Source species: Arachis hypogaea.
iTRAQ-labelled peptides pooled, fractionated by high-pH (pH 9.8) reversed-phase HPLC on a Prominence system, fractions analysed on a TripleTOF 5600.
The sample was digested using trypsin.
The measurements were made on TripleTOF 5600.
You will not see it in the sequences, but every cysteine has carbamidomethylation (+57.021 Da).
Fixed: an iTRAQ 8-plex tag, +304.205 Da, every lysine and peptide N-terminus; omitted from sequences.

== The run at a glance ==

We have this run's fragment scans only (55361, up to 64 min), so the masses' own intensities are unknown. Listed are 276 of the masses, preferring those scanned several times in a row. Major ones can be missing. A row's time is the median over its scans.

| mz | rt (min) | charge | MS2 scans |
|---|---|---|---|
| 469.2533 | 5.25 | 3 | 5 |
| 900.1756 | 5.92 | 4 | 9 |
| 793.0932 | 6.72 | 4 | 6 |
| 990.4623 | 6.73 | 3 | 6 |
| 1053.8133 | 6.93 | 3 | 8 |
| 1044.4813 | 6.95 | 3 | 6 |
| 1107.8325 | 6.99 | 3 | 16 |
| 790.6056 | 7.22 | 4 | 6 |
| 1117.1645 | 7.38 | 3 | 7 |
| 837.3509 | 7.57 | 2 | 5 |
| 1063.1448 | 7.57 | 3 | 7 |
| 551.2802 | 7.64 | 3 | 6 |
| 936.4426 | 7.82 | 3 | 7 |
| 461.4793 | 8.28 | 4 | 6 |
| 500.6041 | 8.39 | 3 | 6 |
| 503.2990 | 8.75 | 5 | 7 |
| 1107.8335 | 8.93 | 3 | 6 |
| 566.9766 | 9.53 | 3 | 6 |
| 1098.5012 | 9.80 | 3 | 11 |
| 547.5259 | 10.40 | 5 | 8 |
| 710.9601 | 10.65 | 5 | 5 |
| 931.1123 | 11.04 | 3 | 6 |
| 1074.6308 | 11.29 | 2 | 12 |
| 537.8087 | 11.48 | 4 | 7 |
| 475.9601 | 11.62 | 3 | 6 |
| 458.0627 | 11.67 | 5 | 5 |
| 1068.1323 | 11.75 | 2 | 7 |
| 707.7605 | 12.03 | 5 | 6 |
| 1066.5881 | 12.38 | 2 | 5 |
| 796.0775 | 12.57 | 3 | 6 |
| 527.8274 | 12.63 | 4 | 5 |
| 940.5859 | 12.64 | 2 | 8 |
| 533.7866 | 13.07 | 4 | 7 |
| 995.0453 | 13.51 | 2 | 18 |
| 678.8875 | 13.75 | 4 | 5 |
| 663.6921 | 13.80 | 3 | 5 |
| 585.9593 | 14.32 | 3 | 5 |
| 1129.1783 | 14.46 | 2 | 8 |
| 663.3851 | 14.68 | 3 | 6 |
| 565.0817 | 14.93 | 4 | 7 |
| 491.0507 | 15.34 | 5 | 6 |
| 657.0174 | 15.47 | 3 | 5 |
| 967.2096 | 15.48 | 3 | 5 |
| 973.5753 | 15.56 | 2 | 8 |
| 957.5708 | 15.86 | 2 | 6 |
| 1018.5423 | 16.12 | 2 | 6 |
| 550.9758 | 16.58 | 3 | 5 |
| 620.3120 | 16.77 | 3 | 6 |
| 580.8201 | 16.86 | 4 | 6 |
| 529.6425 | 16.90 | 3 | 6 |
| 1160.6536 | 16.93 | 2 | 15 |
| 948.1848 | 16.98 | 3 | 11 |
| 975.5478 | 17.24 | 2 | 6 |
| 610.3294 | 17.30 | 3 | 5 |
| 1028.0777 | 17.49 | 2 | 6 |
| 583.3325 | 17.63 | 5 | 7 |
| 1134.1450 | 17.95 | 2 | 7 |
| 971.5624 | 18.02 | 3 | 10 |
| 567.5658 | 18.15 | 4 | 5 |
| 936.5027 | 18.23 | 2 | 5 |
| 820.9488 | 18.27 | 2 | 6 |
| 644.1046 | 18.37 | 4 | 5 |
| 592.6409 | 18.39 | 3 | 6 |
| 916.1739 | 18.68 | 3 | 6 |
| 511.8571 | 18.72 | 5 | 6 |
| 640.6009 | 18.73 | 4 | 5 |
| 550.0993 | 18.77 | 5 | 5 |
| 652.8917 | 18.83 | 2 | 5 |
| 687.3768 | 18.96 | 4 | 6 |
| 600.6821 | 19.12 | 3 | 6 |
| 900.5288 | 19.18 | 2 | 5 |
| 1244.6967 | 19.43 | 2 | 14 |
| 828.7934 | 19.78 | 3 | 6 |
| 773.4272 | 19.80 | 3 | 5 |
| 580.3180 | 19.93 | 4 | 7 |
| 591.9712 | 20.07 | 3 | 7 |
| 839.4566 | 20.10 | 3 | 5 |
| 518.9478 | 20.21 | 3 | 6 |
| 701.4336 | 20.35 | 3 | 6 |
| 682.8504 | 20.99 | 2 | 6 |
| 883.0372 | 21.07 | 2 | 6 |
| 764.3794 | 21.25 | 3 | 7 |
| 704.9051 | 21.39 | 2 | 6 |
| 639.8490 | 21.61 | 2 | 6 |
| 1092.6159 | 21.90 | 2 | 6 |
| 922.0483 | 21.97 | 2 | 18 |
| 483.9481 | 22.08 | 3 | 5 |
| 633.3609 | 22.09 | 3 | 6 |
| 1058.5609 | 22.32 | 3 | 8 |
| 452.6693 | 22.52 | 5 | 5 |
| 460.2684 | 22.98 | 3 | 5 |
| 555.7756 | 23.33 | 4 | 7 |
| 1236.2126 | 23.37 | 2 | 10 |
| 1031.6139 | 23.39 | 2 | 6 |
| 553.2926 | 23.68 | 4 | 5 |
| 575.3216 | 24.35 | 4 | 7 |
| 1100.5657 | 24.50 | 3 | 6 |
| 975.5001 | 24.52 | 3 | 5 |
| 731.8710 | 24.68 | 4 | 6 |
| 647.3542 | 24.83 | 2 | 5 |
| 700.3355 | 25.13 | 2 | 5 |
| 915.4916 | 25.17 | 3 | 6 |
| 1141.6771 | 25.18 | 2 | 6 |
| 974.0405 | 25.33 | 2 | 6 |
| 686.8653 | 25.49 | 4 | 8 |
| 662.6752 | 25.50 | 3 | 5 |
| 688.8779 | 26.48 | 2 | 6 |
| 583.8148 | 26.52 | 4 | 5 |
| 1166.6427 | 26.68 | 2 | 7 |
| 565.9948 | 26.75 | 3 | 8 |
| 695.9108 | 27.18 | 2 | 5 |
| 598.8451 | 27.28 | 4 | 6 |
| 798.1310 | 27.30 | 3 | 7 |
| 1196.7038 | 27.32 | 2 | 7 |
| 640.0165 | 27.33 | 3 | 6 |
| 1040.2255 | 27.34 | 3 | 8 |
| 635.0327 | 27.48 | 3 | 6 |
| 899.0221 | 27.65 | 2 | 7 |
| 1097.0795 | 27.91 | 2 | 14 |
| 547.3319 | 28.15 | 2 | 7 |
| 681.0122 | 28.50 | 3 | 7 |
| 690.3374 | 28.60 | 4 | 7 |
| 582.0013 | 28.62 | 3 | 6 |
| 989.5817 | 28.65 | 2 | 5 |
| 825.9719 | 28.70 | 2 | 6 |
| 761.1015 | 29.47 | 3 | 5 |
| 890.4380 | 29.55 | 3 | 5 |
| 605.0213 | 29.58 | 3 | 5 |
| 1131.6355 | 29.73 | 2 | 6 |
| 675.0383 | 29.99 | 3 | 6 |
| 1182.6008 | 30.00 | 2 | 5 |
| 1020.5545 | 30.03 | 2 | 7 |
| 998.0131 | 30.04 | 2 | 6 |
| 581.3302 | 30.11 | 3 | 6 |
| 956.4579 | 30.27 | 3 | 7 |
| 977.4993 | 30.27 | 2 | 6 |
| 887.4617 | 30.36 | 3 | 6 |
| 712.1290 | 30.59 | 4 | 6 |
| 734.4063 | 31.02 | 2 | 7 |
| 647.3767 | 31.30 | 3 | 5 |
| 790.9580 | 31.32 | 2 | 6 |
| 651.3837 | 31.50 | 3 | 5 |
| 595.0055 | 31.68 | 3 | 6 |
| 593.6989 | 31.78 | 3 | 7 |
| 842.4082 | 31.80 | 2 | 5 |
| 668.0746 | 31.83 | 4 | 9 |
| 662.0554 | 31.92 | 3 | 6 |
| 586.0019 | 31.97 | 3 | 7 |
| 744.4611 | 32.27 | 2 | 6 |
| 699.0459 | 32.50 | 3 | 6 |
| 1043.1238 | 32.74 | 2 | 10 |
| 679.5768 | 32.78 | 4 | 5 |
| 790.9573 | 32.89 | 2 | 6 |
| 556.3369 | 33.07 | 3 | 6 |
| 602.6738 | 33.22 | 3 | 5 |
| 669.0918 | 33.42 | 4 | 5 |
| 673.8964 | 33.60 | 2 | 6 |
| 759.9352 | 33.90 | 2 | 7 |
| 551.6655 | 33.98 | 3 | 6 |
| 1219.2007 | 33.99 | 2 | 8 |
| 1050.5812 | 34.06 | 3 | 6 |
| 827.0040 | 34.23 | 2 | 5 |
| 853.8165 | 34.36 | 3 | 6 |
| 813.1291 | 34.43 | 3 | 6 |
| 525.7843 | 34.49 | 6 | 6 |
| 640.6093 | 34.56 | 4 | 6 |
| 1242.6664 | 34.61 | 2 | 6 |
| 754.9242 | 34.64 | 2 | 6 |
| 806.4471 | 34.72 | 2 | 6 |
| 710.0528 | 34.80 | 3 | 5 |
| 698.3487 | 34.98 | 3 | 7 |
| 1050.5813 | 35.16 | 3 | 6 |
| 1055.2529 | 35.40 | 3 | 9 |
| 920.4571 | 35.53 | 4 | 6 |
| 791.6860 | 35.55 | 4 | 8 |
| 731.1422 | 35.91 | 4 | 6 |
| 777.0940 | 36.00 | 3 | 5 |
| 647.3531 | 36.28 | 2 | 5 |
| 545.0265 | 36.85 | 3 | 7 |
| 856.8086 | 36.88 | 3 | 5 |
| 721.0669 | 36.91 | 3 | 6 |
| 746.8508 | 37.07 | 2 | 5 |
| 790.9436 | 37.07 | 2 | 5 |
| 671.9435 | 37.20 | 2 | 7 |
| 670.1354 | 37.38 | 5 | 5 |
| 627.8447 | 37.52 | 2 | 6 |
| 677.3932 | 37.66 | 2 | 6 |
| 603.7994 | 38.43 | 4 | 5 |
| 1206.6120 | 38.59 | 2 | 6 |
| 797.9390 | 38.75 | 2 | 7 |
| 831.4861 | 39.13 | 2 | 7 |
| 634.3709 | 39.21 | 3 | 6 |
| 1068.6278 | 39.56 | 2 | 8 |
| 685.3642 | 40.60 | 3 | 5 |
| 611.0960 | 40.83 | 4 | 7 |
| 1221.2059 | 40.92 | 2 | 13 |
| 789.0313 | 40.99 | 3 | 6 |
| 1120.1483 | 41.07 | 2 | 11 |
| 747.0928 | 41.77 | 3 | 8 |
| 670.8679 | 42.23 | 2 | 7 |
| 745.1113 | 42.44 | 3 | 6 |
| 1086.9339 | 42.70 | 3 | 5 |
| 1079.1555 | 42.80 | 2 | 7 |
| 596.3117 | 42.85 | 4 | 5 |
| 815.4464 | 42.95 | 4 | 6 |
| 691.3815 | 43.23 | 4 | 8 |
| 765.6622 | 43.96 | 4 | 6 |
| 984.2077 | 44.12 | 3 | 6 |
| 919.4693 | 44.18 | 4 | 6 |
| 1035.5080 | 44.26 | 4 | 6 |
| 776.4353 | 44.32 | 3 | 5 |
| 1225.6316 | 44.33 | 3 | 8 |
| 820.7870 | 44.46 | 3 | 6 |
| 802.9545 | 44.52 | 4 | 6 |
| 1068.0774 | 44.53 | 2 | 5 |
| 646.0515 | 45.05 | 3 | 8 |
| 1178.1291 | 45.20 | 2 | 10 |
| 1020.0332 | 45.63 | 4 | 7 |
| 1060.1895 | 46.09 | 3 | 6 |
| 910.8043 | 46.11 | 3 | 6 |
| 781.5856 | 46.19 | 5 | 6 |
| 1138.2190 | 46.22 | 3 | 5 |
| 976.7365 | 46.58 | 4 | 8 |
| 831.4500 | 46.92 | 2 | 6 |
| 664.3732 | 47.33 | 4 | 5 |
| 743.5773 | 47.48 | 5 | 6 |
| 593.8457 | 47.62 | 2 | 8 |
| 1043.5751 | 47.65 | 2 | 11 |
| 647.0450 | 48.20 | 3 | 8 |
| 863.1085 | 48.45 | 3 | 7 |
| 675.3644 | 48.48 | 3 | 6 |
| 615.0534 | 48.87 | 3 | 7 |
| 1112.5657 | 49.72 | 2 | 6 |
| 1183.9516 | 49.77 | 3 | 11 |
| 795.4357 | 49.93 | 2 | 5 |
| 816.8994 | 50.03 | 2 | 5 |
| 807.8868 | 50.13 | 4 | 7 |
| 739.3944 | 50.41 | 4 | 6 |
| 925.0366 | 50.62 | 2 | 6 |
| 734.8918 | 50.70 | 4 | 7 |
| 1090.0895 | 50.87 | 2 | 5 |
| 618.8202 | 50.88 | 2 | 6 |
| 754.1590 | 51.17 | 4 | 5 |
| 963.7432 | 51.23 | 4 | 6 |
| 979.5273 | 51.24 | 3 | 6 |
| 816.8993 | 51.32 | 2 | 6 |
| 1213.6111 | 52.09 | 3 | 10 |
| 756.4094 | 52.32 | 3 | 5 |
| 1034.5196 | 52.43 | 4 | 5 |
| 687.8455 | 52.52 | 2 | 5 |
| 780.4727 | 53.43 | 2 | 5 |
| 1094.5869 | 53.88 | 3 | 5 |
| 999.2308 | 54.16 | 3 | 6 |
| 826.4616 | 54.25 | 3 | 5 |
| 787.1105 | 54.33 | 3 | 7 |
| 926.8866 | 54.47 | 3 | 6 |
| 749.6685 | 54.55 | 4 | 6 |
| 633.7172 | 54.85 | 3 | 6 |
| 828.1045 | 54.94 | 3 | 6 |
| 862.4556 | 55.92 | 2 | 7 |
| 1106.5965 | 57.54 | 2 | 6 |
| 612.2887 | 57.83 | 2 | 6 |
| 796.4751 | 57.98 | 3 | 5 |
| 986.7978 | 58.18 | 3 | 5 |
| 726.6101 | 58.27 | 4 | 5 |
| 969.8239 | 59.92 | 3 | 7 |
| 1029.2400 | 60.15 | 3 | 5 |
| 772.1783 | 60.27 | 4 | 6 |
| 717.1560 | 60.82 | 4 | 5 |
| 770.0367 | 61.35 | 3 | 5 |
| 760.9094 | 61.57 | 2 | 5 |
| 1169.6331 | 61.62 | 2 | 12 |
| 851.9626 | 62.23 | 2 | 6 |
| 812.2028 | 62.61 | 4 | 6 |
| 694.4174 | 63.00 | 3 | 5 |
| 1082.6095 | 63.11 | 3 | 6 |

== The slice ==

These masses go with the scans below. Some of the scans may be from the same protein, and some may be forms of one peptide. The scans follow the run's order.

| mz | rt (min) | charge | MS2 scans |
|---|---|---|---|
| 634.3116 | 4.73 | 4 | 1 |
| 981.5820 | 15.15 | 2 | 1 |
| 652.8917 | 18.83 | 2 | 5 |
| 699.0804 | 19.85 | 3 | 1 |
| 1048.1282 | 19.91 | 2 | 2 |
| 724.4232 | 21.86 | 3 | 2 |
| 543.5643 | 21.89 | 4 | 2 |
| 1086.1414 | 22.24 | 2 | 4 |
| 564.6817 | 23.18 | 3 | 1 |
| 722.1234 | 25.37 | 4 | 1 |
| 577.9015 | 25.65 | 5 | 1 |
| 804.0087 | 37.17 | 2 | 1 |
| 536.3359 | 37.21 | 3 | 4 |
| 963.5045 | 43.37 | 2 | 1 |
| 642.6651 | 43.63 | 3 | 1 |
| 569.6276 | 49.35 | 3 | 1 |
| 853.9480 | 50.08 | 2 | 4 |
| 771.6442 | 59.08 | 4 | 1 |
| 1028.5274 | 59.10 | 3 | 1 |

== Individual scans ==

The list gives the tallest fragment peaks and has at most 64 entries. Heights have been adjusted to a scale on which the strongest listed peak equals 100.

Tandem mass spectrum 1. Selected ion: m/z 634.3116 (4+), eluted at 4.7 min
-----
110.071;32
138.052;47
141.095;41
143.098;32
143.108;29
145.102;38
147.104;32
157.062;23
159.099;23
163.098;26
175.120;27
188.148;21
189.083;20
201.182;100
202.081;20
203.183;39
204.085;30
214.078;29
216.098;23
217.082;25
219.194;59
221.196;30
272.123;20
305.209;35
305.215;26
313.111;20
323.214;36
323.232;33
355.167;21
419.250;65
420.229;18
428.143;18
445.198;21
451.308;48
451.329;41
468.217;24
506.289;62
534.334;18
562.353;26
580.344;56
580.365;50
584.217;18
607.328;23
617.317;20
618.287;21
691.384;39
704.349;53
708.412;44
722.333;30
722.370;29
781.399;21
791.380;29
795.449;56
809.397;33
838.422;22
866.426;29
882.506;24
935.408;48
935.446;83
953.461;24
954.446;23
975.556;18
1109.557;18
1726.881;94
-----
Ions assigned: 935.446 [b7-H2O], 419.250 [b1], 506.289 [b2], 795.449 [y4], 704.349 [b4-H2O], 580.365 [y2], 708.412 [y3], 451.329 [y1], 691.384 [y3-NH3], 809.397 [b5], 722.370 [b4], 866.426 [b6], 791.380 [b5-H2O], 305.215 [tag ion], 562.353 [y2-H2O], 953.461 [b7], 607.328 [a3], 838.422 [a6], 781.399 [a5], 617.317 [b3-H2O], 272.123 [int GVD], 1109.557 [b9]
Candidate peptides: {"NSESSGSVGVDTNNSSQEK": "confident, 99%"}
Source protein: Phosphoribosylamine--glycine ligase (Ahy_A02g005670, A0A445E7J0)

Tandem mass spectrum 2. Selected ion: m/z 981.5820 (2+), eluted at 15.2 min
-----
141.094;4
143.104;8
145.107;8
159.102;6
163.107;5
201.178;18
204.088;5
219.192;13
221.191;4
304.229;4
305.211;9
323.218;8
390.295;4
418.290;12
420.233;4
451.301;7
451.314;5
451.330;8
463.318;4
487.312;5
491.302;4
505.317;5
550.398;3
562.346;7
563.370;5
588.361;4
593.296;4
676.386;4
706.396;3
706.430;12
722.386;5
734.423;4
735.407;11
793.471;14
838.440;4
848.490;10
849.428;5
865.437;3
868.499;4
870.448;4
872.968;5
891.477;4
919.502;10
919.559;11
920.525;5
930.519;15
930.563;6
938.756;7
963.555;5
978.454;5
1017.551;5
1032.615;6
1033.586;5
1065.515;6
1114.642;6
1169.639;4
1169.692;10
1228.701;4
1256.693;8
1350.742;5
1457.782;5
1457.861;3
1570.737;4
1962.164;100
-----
Ions assigned: 930.519 [y6], 793.471 [y5], 418.290 [b1], 706.430 [y4], 735.407 [b4], 848.490 [b5], 1169.692 [b8], 305.211 [tag ion], 1256.693 [b9], 1114.642 [y8], 1032.615 [b7], 505.317 [b2], 1457.782 [y11], 451.314 [y1], 487.312 [b2-H2O], 390.295 [a1], 588.361 [b3-H2O], 1228.701 [a9]
Candidate peptides: {"LSTEIAIHSPASK": "fairly confident, 85%"}

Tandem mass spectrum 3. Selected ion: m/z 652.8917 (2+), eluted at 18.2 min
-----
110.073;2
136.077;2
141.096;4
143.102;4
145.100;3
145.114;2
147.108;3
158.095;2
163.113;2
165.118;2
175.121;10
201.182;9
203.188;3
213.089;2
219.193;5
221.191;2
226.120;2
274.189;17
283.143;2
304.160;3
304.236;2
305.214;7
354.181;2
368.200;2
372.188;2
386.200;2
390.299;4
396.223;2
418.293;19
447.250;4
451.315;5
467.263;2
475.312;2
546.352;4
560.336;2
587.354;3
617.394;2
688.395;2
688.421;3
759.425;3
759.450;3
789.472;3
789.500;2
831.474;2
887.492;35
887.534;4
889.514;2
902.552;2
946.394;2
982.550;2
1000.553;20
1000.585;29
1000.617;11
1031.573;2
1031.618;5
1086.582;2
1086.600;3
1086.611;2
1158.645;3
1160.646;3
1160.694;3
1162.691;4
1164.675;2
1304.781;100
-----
Ions assigned: 1304.781 [p], 887.492 [y9], 418.293 [b1], 274.189 [y2], 175.121 [y1], 1031.618 [b8], 390.299 [a1], 546.352 [b3], 587.354 [y5], 759.425 [y7], 789.472 [b6], 617.394 [b4], 475.312 [b2], 688.395 [y6], 902.552 [b7], 386.200 [y3-NH3], 158.095 [y1-NH3]
Candidate peptides: {"IGAATALEVR": "confident, 99%"}
Source protein: Beta-glucosidase (Ahy_B04g069840, A0A444ZDQ2)

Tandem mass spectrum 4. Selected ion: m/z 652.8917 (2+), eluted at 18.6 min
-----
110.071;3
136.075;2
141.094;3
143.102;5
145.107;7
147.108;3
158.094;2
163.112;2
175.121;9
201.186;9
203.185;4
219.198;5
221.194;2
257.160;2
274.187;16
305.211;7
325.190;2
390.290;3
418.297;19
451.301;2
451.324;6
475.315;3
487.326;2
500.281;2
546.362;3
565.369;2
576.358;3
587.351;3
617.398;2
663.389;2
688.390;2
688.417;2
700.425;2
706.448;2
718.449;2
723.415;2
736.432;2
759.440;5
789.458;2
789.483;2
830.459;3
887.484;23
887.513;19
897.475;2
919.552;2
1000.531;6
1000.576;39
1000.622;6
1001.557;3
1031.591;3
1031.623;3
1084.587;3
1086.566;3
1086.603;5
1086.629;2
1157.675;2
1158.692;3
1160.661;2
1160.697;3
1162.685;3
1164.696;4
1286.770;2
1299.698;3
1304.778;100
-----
Same precursor as scan 3 and at about the same time. Recurring here: that scan's b4, b6, y1, y2, y5, y6, y7 and y9.
Ions assigned: 1304.778 [p], 887.484 [y9], 418.297 [b1], 274.187 [y2], 175.121 [y1], 305.211 [tag ion], 759.440 [y7], 1031.591 [b8], 475.315 [b2], 587.351 [y5], 546.362 [b3], 830.459 [y8], 688.390 [y6], 257.160 [y2-NH3], 158.094 [y1-NH3], 617.398 [b4], 718.449 [b5], 700.425 [b5-H2O], 789.483 [b6]
Candidate peptides: {"IGAATALEVR": "confident, 99%"}
Source protein: Beta-glucosidase (Ahy_B04g069840, A0A444ZDQ2)

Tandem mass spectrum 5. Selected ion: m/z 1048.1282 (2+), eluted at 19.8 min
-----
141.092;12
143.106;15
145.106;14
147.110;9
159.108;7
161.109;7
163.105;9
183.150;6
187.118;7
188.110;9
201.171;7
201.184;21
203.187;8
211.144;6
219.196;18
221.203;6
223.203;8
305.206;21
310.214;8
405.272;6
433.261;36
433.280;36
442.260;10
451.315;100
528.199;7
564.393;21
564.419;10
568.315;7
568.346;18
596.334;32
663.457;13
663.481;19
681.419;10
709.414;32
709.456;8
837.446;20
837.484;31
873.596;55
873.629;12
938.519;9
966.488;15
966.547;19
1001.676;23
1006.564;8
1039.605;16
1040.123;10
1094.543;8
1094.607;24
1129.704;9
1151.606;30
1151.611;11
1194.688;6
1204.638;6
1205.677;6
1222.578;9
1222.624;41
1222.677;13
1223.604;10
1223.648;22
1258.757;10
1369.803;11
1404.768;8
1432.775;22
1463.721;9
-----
Ions assigned: 451.315 [y1], 873.596 [y5], 1222.624 [b8], 433.261 [b1], 709.414 [b3], 596.334 [b2], 837.484 [b4], 1151.606 [b7], 1001.676 [y7], 1432.775 [b10], 564.393 [y2], 663.481 [y3], 568.346 [a2], 1039.605 [p-NH3++], 1369.803 [y10-NH3], 681.419 [a3], 1258.757 [y9], 1129.704 [y8], 310.214 [int PIV], 1404.768 [a10], 405.272 [a1], 1204.638 [b8-H2O], 183.150 [int PI-CO], 211.144 [int PI]
Candidate peptides: {"QYIQEQGAPIVIK": "confident, 99%"}
Source protein: Phosphoribosylamine--glycine ligase (Ahy_A02g005670, A0A445E7J0)

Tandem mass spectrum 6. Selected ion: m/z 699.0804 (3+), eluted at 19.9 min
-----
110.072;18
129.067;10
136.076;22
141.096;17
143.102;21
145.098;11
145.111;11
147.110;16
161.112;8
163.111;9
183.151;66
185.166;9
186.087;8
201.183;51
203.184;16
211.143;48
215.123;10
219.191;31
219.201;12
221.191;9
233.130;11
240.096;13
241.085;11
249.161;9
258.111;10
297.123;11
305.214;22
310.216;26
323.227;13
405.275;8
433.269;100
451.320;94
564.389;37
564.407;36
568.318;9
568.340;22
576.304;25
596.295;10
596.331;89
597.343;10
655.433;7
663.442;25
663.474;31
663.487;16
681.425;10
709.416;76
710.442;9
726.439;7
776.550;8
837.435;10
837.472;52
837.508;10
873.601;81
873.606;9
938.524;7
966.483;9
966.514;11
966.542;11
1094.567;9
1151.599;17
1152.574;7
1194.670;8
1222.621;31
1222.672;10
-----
The same neutral mass as scan 5, at another charge and at about the same time. Recurring here: scan 5's b3, b4, b7, b8, y1, y2, y3 and y5.
Ions assigned: 433.269 [b1], 451.320 [y1], 596.331 [b2], 709.416 [b3], 837.472 [b4], 211.143 [int PI], 564.407 [y2], 663.474 [y3], 1222.621 [b8], 136.076 [imm. Y], 568.340 [a2], 1151.599 [b7], 966.514 [b5], 681.425 [a3], 873.606 [y5], 1094.567 [b6], 776.550 [y4], 186.087 [int QG], 405.275 [a1], 938.524 [a5]
Candidate peptides: {"QYIQEQGAPIVIK": "confident, 99%"}
Source protein: Phosphoribosylamine--glycine ligase (Ahy_A02g005670, A0A445E7J0)

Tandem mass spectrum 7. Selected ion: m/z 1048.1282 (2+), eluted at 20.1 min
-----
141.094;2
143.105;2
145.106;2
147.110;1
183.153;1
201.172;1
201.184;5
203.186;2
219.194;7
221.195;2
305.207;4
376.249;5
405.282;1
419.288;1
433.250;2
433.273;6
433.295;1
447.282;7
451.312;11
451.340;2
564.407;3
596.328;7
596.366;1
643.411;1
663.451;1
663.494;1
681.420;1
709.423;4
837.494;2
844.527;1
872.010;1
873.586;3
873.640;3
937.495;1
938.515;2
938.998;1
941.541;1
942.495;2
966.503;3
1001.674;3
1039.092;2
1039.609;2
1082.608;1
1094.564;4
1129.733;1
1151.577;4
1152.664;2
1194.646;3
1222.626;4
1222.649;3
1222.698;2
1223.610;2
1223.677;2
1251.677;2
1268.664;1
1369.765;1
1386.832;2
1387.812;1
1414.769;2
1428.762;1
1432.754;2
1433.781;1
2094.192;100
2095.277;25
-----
Same precursor as scan 5 and at about the same time. The peaks in common include that scan's b2, b3, b8, b10, y1, y2, y5 and y7.
Ions assigned: 451.312 [y1], 596.328 [b2], 433.273 [b1], 709.423 [b3], 1151.577 [b7], 1094.564 [b6], 1222.626 [b8], 564.407 [y2], 873.586 [y5], 1001.674 [y7], 966.503 [b5], 1039.092 [p-H2O++], 938.515 [a5], 1386.832 [y10], 1039.609 [p-NH3++], 1414.769 [b10-H2O], 1432.754 [b10], 681.420 [a3], 405.282 [a1], 1129.733 [y8], 1369.765 [y10-NH3]
Candidate peptides: {"QYIQEQGAPIVIK": "confident, 99%"}
Source protein: Phosphoribosylamine--glycine ligase (Ahy_A02g005670, A0A445E7J0)

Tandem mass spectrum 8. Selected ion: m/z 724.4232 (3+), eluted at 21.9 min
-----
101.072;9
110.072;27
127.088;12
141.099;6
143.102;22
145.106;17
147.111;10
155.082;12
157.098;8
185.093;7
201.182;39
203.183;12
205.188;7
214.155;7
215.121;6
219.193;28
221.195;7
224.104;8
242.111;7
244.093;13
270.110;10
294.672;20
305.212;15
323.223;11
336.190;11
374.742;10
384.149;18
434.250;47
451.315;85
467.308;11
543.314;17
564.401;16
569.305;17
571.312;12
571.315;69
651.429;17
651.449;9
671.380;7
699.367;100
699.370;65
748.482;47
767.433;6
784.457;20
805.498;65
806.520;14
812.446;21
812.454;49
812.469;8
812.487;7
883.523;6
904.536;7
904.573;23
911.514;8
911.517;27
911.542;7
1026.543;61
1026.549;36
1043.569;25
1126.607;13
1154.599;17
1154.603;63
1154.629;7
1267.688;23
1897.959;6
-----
Ions assigned: 451.315 [y1], 571.315 [b2], 805.498 [y5], 699.370 [b3], 1154.603 [b7], 812.454 [b4], 434.250 [b1], 748.482 [y4], 1026.549 [b6], 110.072 [imm. H], 911.517 [b5], 904.573 [y6], 1267.688 [b8], 784.457 [a4], 651.429 [y3], 543.314 [a2], 564.401 [y2], 305.212 [tag ion], 1126.607 [a7], 244.093 [int DQ], 155.082 [int GP], 374.742 [y4++], 671.380 [a3], 242.111 [int GPS], 883.523 [a5]
Candidate peptides: {"EHQIVDQLVGPSLK": "confident, 99%"}
Source protein: Small ribosomal subunit protein uS5 (Ahy_A02g005645, A0A445E7V8)

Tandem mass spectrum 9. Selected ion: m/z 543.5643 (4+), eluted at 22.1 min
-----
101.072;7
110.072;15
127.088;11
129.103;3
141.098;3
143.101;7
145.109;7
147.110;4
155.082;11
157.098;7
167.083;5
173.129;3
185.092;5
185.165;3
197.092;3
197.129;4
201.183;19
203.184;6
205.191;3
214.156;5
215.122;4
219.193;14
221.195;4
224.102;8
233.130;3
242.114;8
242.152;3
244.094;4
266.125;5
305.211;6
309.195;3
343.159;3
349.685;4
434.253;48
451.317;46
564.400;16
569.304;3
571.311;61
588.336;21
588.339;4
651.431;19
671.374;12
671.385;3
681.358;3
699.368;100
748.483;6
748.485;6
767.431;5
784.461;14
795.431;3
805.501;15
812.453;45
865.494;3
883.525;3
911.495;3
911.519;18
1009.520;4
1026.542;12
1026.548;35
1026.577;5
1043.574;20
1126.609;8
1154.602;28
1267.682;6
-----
Same neutral mass as scan 8, in a different charge state and at about the same time. Recurring here: that scan's b6, b7, b8, y1, y2, y3, y4 and y5.
Ions assigned: 699.368 [b3], 571.311 [b2], 434.253 [b1], 451.317 [y1], 812.453 [b4], 1026.548 [b6], 1154.602 [b7], 651.431 [y3], 911.519 [b5], 564.400 [y2], 110.072 [imm. H], 805.501 [y5], 784.461 [a4], 671.374 [a3], 155.082 [int GP], 127.088 [int GP-CO], 224.102 [int GPS-H2O], 242.114 [int GPS], 1126.609 [a7], 101.072 [imm. Q], 157.098 [int VG], 305.211 [tag ion], 748.485 [y4], 1267.682 [b8], 185.092 [int PS], 266.125 [int HQ], 167.083 [int PS-H2O], 244.094 [int DQ], 1009.520 [b6-NH3], 883.525 [a5], 343.159 [int VDQ], 129.103 [int VG-CO], 795.431 [b4-NH3], 681.358 [b3-H2O]
Candidate peptides: {"EHQIVDQLVGPSLK": "confident, 99%"}
Source protein: Small ribosomal subunit protein uS5 (Ahy_A02g005645, A0A445E7V8)

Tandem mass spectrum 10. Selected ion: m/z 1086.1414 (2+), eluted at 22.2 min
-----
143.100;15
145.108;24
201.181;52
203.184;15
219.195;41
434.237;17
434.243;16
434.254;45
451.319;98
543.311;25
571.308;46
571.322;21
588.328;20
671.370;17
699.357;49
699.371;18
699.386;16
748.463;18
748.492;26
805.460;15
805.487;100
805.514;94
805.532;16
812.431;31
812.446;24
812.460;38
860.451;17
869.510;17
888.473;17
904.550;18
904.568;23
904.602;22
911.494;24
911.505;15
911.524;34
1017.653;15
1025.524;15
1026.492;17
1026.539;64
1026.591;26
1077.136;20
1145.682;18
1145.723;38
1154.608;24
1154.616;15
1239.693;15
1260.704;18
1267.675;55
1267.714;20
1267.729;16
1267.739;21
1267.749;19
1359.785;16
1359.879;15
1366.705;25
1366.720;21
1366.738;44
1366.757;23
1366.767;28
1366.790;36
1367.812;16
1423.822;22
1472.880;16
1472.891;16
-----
Same neutral mass as scan 8, at another charge and at about the same time. Shared peaks include scan 8's b5, b6, b7, b8, y1, y4, y5 and y6.
Ions assigned: 451.319 [y1], 805.514 [y5], 1026.539 [b6], 571.308 [b2], 434.254 [b1], 1145.723 [y8], 812.460 [b4], 911.524 [b5], 1366.767 [b9], 748.492 [y4], 543.311 [a2], 1154.608 [b7], 904.568 [y6], 1267.714 [b8], 1077.136 [p-H2O++], 699.371 [b3], 869.510 [y13++], 671.370 [a3], 1472.891 [y11], 1017.653 [y7], 1239.693 [a8]
Candidate peptides: {"EHQIVDQLVGPSLK": "confident, 99%"}
Source protein: Small ribosomal subunit protein uS5 (Ahy_A02g005645, A0A445E7V8)

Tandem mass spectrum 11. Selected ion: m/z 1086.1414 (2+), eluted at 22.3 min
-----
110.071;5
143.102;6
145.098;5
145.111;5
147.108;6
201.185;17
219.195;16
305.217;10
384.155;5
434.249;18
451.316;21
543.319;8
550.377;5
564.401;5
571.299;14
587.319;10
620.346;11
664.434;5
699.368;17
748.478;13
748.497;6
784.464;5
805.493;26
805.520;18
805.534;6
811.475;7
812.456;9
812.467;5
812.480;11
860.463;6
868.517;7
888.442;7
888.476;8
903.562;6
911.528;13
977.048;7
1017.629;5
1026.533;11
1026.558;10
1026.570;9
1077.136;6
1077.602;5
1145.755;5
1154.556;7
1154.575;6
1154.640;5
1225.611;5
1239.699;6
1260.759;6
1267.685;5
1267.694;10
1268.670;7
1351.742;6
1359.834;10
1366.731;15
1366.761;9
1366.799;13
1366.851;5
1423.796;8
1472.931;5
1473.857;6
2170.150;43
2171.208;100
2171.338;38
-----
The same precursor as scan 10 and at about the same time. The peaks in common include scan 10's b4, b5, b6, b8, b9, y1, y4 and y5.
Ions assigned: 451.316 [y1], 805.520 [y5], 434.249 [b1], 699.368 [b3], 748.478 [y4], 911.528 [b5], 1026.558 [b6], 1267.694 [b8], 1359.834 [y10], 812.456 [b4], 1366.761 [b9], 543.319 [a2], 1423.796 [b10], 1077.136 [p-H2O++], 1239.699 [a8], 1260.759 [y9], 784.464 [a4], 110.071 [imm. H], 564.401 [y2], 1077.602 [p-NH3++]
Candidate peptides: {"EHQIVDQLVGPSLK": "confident, 99%"}
Source protein: Small ribosomal subunit protein uS5 (Ahy_A02g005645, A0A445E7V8)

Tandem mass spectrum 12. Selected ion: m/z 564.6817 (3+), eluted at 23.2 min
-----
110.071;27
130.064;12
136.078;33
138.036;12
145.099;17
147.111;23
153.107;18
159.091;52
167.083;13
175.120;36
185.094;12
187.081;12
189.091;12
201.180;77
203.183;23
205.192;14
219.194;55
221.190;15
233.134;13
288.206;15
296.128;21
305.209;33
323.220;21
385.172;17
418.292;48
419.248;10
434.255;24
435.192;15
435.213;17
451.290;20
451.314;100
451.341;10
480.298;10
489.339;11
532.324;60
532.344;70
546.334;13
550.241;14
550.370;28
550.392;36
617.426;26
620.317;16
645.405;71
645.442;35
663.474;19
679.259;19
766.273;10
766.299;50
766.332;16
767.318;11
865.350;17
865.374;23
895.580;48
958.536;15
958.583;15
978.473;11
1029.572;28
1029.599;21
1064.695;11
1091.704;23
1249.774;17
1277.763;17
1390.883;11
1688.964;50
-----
Ions assigned: 451.314 [y1], 532.344 [b2], 418.292 [b1], 550.392 [y2], 617.426 [a3], 1029.599 [b7], 663.474 [y3], 385.172 [int PSEA], 958.536 [b6]
Candidate peptides: {"INLPSEAIVK": "confident, 99%"}
Source protein: AB hydrolase-1 domain-containing protein (Ahy_A03g011620, A0A445DR99)

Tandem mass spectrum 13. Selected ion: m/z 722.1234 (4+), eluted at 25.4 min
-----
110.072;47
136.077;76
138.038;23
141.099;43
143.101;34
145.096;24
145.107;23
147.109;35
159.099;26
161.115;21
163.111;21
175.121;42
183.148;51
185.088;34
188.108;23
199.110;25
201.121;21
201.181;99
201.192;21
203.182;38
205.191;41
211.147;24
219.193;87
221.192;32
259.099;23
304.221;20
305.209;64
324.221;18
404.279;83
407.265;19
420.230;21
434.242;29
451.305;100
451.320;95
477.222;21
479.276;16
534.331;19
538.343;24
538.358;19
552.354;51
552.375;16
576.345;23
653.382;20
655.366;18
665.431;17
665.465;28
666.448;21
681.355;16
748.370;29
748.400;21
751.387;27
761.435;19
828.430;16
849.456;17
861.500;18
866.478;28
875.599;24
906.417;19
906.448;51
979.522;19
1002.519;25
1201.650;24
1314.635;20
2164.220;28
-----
Ions assigned: 451.320 [y1], 404.279 [b1], 136.077 [imm. Y], 906.448 [b7], 748.370 [b5], 875.599 [y5], 1314.635 [b12-H2O], 324.221 [y3-H2O++], 552.375 [y2]
Candidate peptides: {"VGDGDTGPNTGGMGAYSPAPILTK with an M+1 precursor": "tentative, 50%", "VGDGDTGPN[+0.9840]TGGMGAYSPAPILTK": "doubtful, 35%"}
A deamidated peptide is hard to tell from a heavier isotope of the unmodified one.
Source protein: Phosphoribosylamine--glycine ligase (Ahy_A02g005670, A0A445E7J0)

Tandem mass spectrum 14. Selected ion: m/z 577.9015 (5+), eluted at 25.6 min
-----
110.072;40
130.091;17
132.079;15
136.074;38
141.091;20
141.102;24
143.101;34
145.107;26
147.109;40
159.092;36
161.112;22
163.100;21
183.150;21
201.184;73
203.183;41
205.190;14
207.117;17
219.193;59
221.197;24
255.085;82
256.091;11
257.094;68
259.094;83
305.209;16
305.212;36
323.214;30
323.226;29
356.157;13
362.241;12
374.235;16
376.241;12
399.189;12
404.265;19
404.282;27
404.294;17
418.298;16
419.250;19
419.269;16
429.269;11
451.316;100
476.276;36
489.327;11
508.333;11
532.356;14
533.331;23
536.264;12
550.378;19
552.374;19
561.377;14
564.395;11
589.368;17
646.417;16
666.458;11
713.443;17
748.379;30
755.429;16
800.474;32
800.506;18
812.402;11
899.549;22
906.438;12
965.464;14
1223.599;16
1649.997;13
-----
Ions assigned: 451.316 [y1], 136.074 [imm. Y], 305.212 [tag ion], 748.379 [b5], 404.282 [b1], 552.374 [y2], 906.438 [b7]
Candidate peptides: {"VGDGDTGPNTGGMGAYSPAPILTK with an M+1 precursor": "doubtful, 35%", "VGDGDTGPN[+0.9840]TGGMGAYSPAPILTK": "doubtful, 25%"}
A deamidated peptide is hard to tell from a heavier isotope of the unmodified one.
Source protein: Phosphoribosylamine--glycine ligase (Ahy_A02g005670, A0A445E7J0), if the peptide is right

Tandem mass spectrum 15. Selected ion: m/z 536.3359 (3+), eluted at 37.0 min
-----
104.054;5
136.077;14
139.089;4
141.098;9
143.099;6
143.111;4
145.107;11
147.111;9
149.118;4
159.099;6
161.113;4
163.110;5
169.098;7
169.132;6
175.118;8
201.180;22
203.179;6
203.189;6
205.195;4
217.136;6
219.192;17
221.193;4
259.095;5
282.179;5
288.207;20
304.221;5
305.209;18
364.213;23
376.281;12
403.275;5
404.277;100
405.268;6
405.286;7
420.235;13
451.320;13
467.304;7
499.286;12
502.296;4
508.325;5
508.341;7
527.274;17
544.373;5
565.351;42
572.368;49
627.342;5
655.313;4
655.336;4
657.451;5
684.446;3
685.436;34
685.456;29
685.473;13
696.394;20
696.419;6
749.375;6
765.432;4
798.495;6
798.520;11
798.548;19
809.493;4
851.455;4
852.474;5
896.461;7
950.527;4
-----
Ions assigned: 404.277 [b1], 572.368 [b3], 565.351 [y3], 685.456 [b4], 696.394 [y4], 798.548 [b5], 451.320 [y1], 376.281 [a1], 508.341 [y2], 169.098 [int PA], 544.373 [a3], 104.054 [imm. M], 809.493 [y5]
Candidate peptides: {"VPALLIMGGK": "confident, 99%"}
Source protein: AB hydrolase-1 domain-containing protein (Ahy_A03g011620, A0A445DR99)

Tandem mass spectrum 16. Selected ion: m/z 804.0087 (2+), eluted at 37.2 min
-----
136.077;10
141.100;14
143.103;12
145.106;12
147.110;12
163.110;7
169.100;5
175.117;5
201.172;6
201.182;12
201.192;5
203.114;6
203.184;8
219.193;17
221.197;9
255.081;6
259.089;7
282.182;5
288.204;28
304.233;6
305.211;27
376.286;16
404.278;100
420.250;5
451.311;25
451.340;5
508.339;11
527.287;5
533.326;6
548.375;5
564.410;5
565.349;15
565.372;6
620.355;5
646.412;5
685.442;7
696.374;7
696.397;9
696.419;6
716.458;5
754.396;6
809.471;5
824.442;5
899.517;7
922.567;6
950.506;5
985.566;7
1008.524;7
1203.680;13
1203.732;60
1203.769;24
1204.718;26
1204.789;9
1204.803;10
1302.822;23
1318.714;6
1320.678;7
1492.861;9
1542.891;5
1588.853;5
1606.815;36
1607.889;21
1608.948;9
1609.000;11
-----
Same neutral mass as scan 15, in a different charge state and at about the same time. The peaks in common include that scan's b1, b4, y1, y2 and y4.
Ions assigned: 404.278 [b1], 1203.732 [y9], 305.211 [tag ion], 451.311 [y1], 376.286 [a1], 508.339 [y2], 696.397 [y4], 685.442 [b4], 922.567 [y6], 565.372 [y3], 809.471 [y5]
Candidate peptides: {"VPALLIMGGK": "confident, 99%"}
Source protein: AB hydrolase-1 domain-containing protein (Ahy_A03g011620, A0A445DR99)

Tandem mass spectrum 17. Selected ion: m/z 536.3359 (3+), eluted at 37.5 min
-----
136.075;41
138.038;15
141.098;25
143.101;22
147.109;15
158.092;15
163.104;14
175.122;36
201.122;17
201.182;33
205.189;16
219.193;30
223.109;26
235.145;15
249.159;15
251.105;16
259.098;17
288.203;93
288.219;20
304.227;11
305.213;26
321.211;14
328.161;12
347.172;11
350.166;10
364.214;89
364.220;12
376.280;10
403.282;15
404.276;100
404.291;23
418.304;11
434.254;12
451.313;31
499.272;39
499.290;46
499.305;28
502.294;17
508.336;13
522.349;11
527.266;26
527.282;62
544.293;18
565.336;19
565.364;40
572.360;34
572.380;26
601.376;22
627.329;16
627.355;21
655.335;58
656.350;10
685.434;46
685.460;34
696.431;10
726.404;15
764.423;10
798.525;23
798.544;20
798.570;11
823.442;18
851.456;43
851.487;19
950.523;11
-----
Same precursor as scan 15 and at about the same time. Shared peaks include scan 15's b1, b3, b4, b5, y1, y2 and y3.
Ions assigned: 404.276 [b1], 565.364 [y3], 685.460 [b4], 451.313 [y1], 305.213 [tag ion], 572.380 [b3], 798.544 [b5], 508.336 [y2], 376.280 [a1]
Candidate peptides: {"VPALLIMGGK": "confident, 99%"}
Source protein: AB hydrolase-1 domain-containing protein (Ahy_A03g011620, A0A445DR99)

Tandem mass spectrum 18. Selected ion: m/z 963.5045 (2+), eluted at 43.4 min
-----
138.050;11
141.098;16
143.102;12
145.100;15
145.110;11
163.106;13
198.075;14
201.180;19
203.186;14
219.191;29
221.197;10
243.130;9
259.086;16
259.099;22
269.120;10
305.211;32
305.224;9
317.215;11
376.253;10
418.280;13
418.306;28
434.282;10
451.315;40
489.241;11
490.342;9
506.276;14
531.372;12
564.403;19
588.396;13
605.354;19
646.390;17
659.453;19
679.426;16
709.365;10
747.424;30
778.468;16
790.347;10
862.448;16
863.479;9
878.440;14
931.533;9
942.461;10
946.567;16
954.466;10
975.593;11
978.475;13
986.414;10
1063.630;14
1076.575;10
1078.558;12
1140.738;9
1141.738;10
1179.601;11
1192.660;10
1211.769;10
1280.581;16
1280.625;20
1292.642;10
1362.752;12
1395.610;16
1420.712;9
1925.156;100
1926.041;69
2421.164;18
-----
Ions assigned: 305.211 [tag ion], 747.424 [y7], 1395.610 [y13], 1280.581 [y12], 862.448 [y8], 506.276 [y4], 531.372 [b2], 489.241 [y4-NH3], 1179.601 [b8], 1420.712 [b11]
Candidate peptides: {"ILDMASEDLGAPAYR": "fairly confident, 90%"}
Source protein: serine--tRNA ligase (Ahy_B05g078319, A0A444Z6U9)

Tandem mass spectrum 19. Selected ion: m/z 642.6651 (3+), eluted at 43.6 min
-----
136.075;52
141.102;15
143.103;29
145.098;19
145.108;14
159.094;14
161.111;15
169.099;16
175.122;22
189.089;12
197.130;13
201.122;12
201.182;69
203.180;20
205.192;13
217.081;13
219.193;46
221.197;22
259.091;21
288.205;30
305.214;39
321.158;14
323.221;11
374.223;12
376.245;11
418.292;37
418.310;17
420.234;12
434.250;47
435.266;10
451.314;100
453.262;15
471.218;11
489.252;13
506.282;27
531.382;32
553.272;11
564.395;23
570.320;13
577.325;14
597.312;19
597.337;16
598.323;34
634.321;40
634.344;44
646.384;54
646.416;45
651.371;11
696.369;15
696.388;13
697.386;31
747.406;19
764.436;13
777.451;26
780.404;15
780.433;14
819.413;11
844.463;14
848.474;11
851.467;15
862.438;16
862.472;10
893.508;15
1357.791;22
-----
The same neutral mass as scan 18, at another charge and at about the same time. The peaks in common include scan 18's b2, y4, y7 and y8.
Ions assigned: 136.075 [imm. Y], 646.416 [b3], 634.321 [y6], 305.214 [tag ion], 418.292 [b1], 531.382 [b2], 506.282 [y4], 777.451 [b4], 175.122 [y1], 747.406 [y7], 862.438 [y8], 321.158 [y2-NH3], 489.252 [y4-NH3], 848.474 [b5]
Candidate peptides: {"ILDMASEDLGAPAYR": "confident, 99%"}
Source protein: serine--tRNA ligase (Ahy_B05g078319, A0A444Z6U9)

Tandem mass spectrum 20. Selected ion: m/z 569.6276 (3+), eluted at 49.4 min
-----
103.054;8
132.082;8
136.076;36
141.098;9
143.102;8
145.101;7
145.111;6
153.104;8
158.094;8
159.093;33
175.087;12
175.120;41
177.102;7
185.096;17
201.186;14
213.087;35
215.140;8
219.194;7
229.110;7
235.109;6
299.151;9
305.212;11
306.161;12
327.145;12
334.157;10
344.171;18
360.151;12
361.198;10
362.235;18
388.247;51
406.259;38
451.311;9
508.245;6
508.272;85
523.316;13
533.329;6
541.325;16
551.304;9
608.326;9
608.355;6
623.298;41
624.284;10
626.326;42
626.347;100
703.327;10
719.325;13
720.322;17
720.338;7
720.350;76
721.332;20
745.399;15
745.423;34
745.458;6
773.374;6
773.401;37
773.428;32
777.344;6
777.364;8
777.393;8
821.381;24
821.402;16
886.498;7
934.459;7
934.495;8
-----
Ions assigned: 626.347 [b3], 508.272 [y3], 720.350 [y5], 175.120 [y1], 623.298 [y4], 406.259 [b1], 773.401 [b4], 136.076 [imm. Y], 213.087 [int PD], 745.423 [a4], 159.093 [imm. W], 344.171 [y2-NH3], 821.402 [y6], 541.325 [a2], 306.161 [int FW-CO], 305.212 [tag ion], 703.327 [y5-NH3], 361.198 [y2], 334.157 [int FW], 551.304 [b2-H2O], 608.326 [b3-H2O], 215.140 [int LT], 158.094 [y1-NH3], 934.495 [y7], 886.498 [b5]
Candidate peptides: {"TYGFLTPDFWR": "confident, 99%"}
Source protein: Small ribosomal subunit protein uS5 (Ahy_A02g005645, A0A445E7V8)

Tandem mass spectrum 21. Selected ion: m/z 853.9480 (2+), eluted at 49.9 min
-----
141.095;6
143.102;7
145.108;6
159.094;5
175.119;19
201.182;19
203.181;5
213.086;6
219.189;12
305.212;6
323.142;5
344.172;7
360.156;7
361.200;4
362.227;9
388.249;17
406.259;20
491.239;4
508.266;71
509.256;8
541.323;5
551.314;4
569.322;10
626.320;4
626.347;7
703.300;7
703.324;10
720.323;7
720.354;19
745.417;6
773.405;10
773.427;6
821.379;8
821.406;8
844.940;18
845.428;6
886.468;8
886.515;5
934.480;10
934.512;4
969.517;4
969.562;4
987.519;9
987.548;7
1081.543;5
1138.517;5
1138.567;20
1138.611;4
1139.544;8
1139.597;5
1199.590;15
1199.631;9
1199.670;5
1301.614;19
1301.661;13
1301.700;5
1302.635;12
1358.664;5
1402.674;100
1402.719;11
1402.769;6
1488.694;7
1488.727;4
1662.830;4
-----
The same neutral mass as scan 20, in a different charge state. Shared peaks include scan 20's b4, b5, y1, y2, y3, y5, y6 and y7.
Ions assigned: 508.266 [y3], 406.259 [b1], 1138.567 [y9], 1301.614 [y10], 720.354 [y5], 175.119 [y1], 844.940 [p-H2O++], 703.324 [y5-NH3], 773.405 [b4], 934.480 [y7], 569.322 [b2], 1199.631 [b8], 821.406 [y6], 626.347 [b3], 344.172 [y2-NH3], 360.156 [int PDF], 987.548 [b6], 845.428 [p-NH3++], 305.212 [tag ion], 745.417 [a4], 213.086 [int PD], 1081.543 [y8], 541.323 [a2], 886.515 [b5], 159.094 [imm. W], 361.200 [y2], 491.239 [y3-NH3], 551.314 [b2-H2O], 969.517 [b6-H2O]
Candidate peptides: {"TYGFLTPDFWR": "confident, 99%"}
Source protein: Small ribosomal subunit protein uS5 (Ahy_A02g005645, A0A445E7V8)

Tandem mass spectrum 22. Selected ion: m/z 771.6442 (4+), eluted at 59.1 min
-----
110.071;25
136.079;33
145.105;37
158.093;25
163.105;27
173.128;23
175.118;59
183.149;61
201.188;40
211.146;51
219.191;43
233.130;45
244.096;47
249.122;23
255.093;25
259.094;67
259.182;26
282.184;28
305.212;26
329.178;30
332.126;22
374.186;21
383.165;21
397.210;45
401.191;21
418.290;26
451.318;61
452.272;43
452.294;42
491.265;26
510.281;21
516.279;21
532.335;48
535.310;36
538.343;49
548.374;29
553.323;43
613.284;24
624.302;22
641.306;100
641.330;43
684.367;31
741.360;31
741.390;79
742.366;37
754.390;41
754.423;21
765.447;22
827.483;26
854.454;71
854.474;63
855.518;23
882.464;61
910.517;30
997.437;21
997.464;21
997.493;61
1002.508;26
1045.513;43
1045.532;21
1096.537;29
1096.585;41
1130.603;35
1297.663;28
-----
Ions assigned: 641.306 [y6], 741.390 [b4], 854.474 [b5], 997.493 [y9], 882.464 [y8], 175.118 [y1], 452.272 [b1], 553.323 [b2], 754.390 [y7], 535.310 [b2-H2O], 1130.603 [b7], 684.367 [b3], 1096.537 [y10], 305.212 [tag ion], 110.071 [imm. H], 158.093 [y1-NH3]
Candidate peptides: {"FTMGLFENPLADFSLVDQLGSQGHR": "confident, 99%"}
Source protein: Beta-glucosidase (Ahy_B04g069840, A0A444ZDQ2)

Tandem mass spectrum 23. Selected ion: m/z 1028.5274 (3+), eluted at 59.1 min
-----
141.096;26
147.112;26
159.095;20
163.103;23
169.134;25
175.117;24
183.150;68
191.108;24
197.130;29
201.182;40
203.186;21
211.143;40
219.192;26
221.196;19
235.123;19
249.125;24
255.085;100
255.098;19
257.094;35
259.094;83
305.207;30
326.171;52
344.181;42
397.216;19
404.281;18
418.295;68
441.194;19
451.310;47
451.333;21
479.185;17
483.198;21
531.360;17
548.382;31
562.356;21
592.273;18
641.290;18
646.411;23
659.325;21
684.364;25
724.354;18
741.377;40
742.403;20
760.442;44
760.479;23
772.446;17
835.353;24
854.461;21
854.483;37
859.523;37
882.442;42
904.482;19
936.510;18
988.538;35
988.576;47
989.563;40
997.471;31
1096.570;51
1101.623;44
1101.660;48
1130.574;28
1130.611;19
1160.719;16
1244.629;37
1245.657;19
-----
The same neutral mass as scan 22, in a different charge state and at about the same time. Recurring here: that scan's b3, b4, b5, y1 and y9.
Ions assigned: 882.442 [y8], 741.377 [b4], 1244.629 [b8], 854.483 [b5], 997.471 [y9], 305.207 [tag ion], 1130.574 [b7], 684.364 [b3], 175.117 [y1]
Candidate peptides: {"FTMGLFENPLADFSLVDQLGSQGHR": "fairly confident, 90%"}
Source protein: Beta-glucosidase (Ahy_B04g069840, A0A444ZDQ2)

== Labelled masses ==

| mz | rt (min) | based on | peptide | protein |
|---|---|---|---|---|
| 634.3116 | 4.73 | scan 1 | NSESSGSVGVDTNNSSQEK | Phosphoribosylamine--glycine ligase (A0A445E7J0) |
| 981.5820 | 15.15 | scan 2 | LSTEIAIHSPASK | - |
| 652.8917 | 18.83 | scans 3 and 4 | IGAATALEVR | Beta-glucosidase (A0A444ZDQ2) |
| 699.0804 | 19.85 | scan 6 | QYIQEQGAPIVIK | Phosphoribosylamine--glycine ligase (A0A445E7J0) |
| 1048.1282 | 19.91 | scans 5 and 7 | QYIQEQGAPIVIK | Phosphoribosylamine--glycine ligase (A0A445E7J0) |
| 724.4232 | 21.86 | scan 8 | EHQIVDQLVGPSLK | Small ribosomal subunit protein uS5 (A0A445E7V8) |
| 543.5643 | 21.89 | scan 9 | EHQIVDQLVGPSLK | Small ribosomal subunit protein uS5 (A0A445E7V8) |
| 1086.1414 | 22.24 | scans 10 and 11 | EHQIVDQLVGPSLK | Small ribosomal subunit protein uS5 (A0A445E7V8) |
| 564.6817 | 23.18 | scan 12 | INLPSEAIVK | AB hydrolase-1 domain-containing protein (A0A445DR99) |
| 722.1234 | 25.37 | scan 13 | VGDGDTGPNTGGMGAYSPAPILTK with an M+1 precursor (uncertain) | Phosphoribosylamine--glycine ligase (A0A445E7J0) |
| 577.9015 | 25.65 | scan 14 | VGDGDTGPNTGGMGAYSPAPILTK with an M+1 precursor (only a guess) | Phosphoribosylamine--glycine ligase (A0A445E7J0), if the peptide is right |
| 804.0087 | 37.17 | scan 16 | VPALLIMGGK | AB hydrolase-1 domain-containing protein (A0A445DR99) |
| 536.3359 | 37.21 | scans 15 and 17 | VPALLIMGGK | AB hydrolase-1 domain-containing protein (A0A445DR99) |
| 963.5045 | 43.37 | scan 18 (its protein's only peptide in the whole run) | ILDMASEDLGAPAYR | serine--tRNA ligase (A0A444Z6U9) (rests on one peptide) |
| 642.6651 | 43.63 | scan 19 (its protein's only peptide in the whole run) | ILDMASEDLGAPAYR | serine--tRNA ligase (A0A444Z6U9) (rests on one peptide) |
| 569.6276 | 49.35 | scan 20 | TYGFLTPDFWR | Small ribosomal subunit protein uS5 (A0A445E7V8) |
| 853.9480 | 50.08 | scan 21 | TYGFLTPDFWR | Small ribosomal subunit protein uS5 (A0A445E7V8) |
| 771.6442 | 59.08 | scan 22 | FTMGLFENPLADFSLVDQLGSQGHR | Beta-glucosidase (A0A444ZDQ2) |
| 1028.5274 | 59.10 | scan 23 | FTMGLFENPLADFSLVDQLGSQGHR | Beta-glucosidase (A0A444ZDQ2) |

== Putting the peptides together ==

- Scans 1, 5, 6, 7 and 13: 3 peptides of Phosphoribosylamine--glycine ligase (Ahy_A02g005670, A0A445E7J0). These scans cover residues 73-91, 225-237 and 310-333 of its 528 residues. Scan 14 may belong here too.
- Scans 3, 4, 22 and 23: 2 peptides of Beta-glucosidase (Ahy_B04g069840, A0A444ZDQ2). These scans cover residues 167-176 and 394-418 of its 692 residues.
- Scans 8, 9, 10, 11, 20 and 21: 2 peptides of Small ribosomal subunit protein uS5 (Ahy_A02g005645, A0A445E7V8). These scans cover residues 74-87 and 231-241 of its 274 residues.
- Scans 12, 15, 16 and 17: 2 peptides of AB hydrolase-1 domain-containing protein (Ahy_A03g011620, A0A445DR99). These scans cover residues 233-252 of its 309 residues.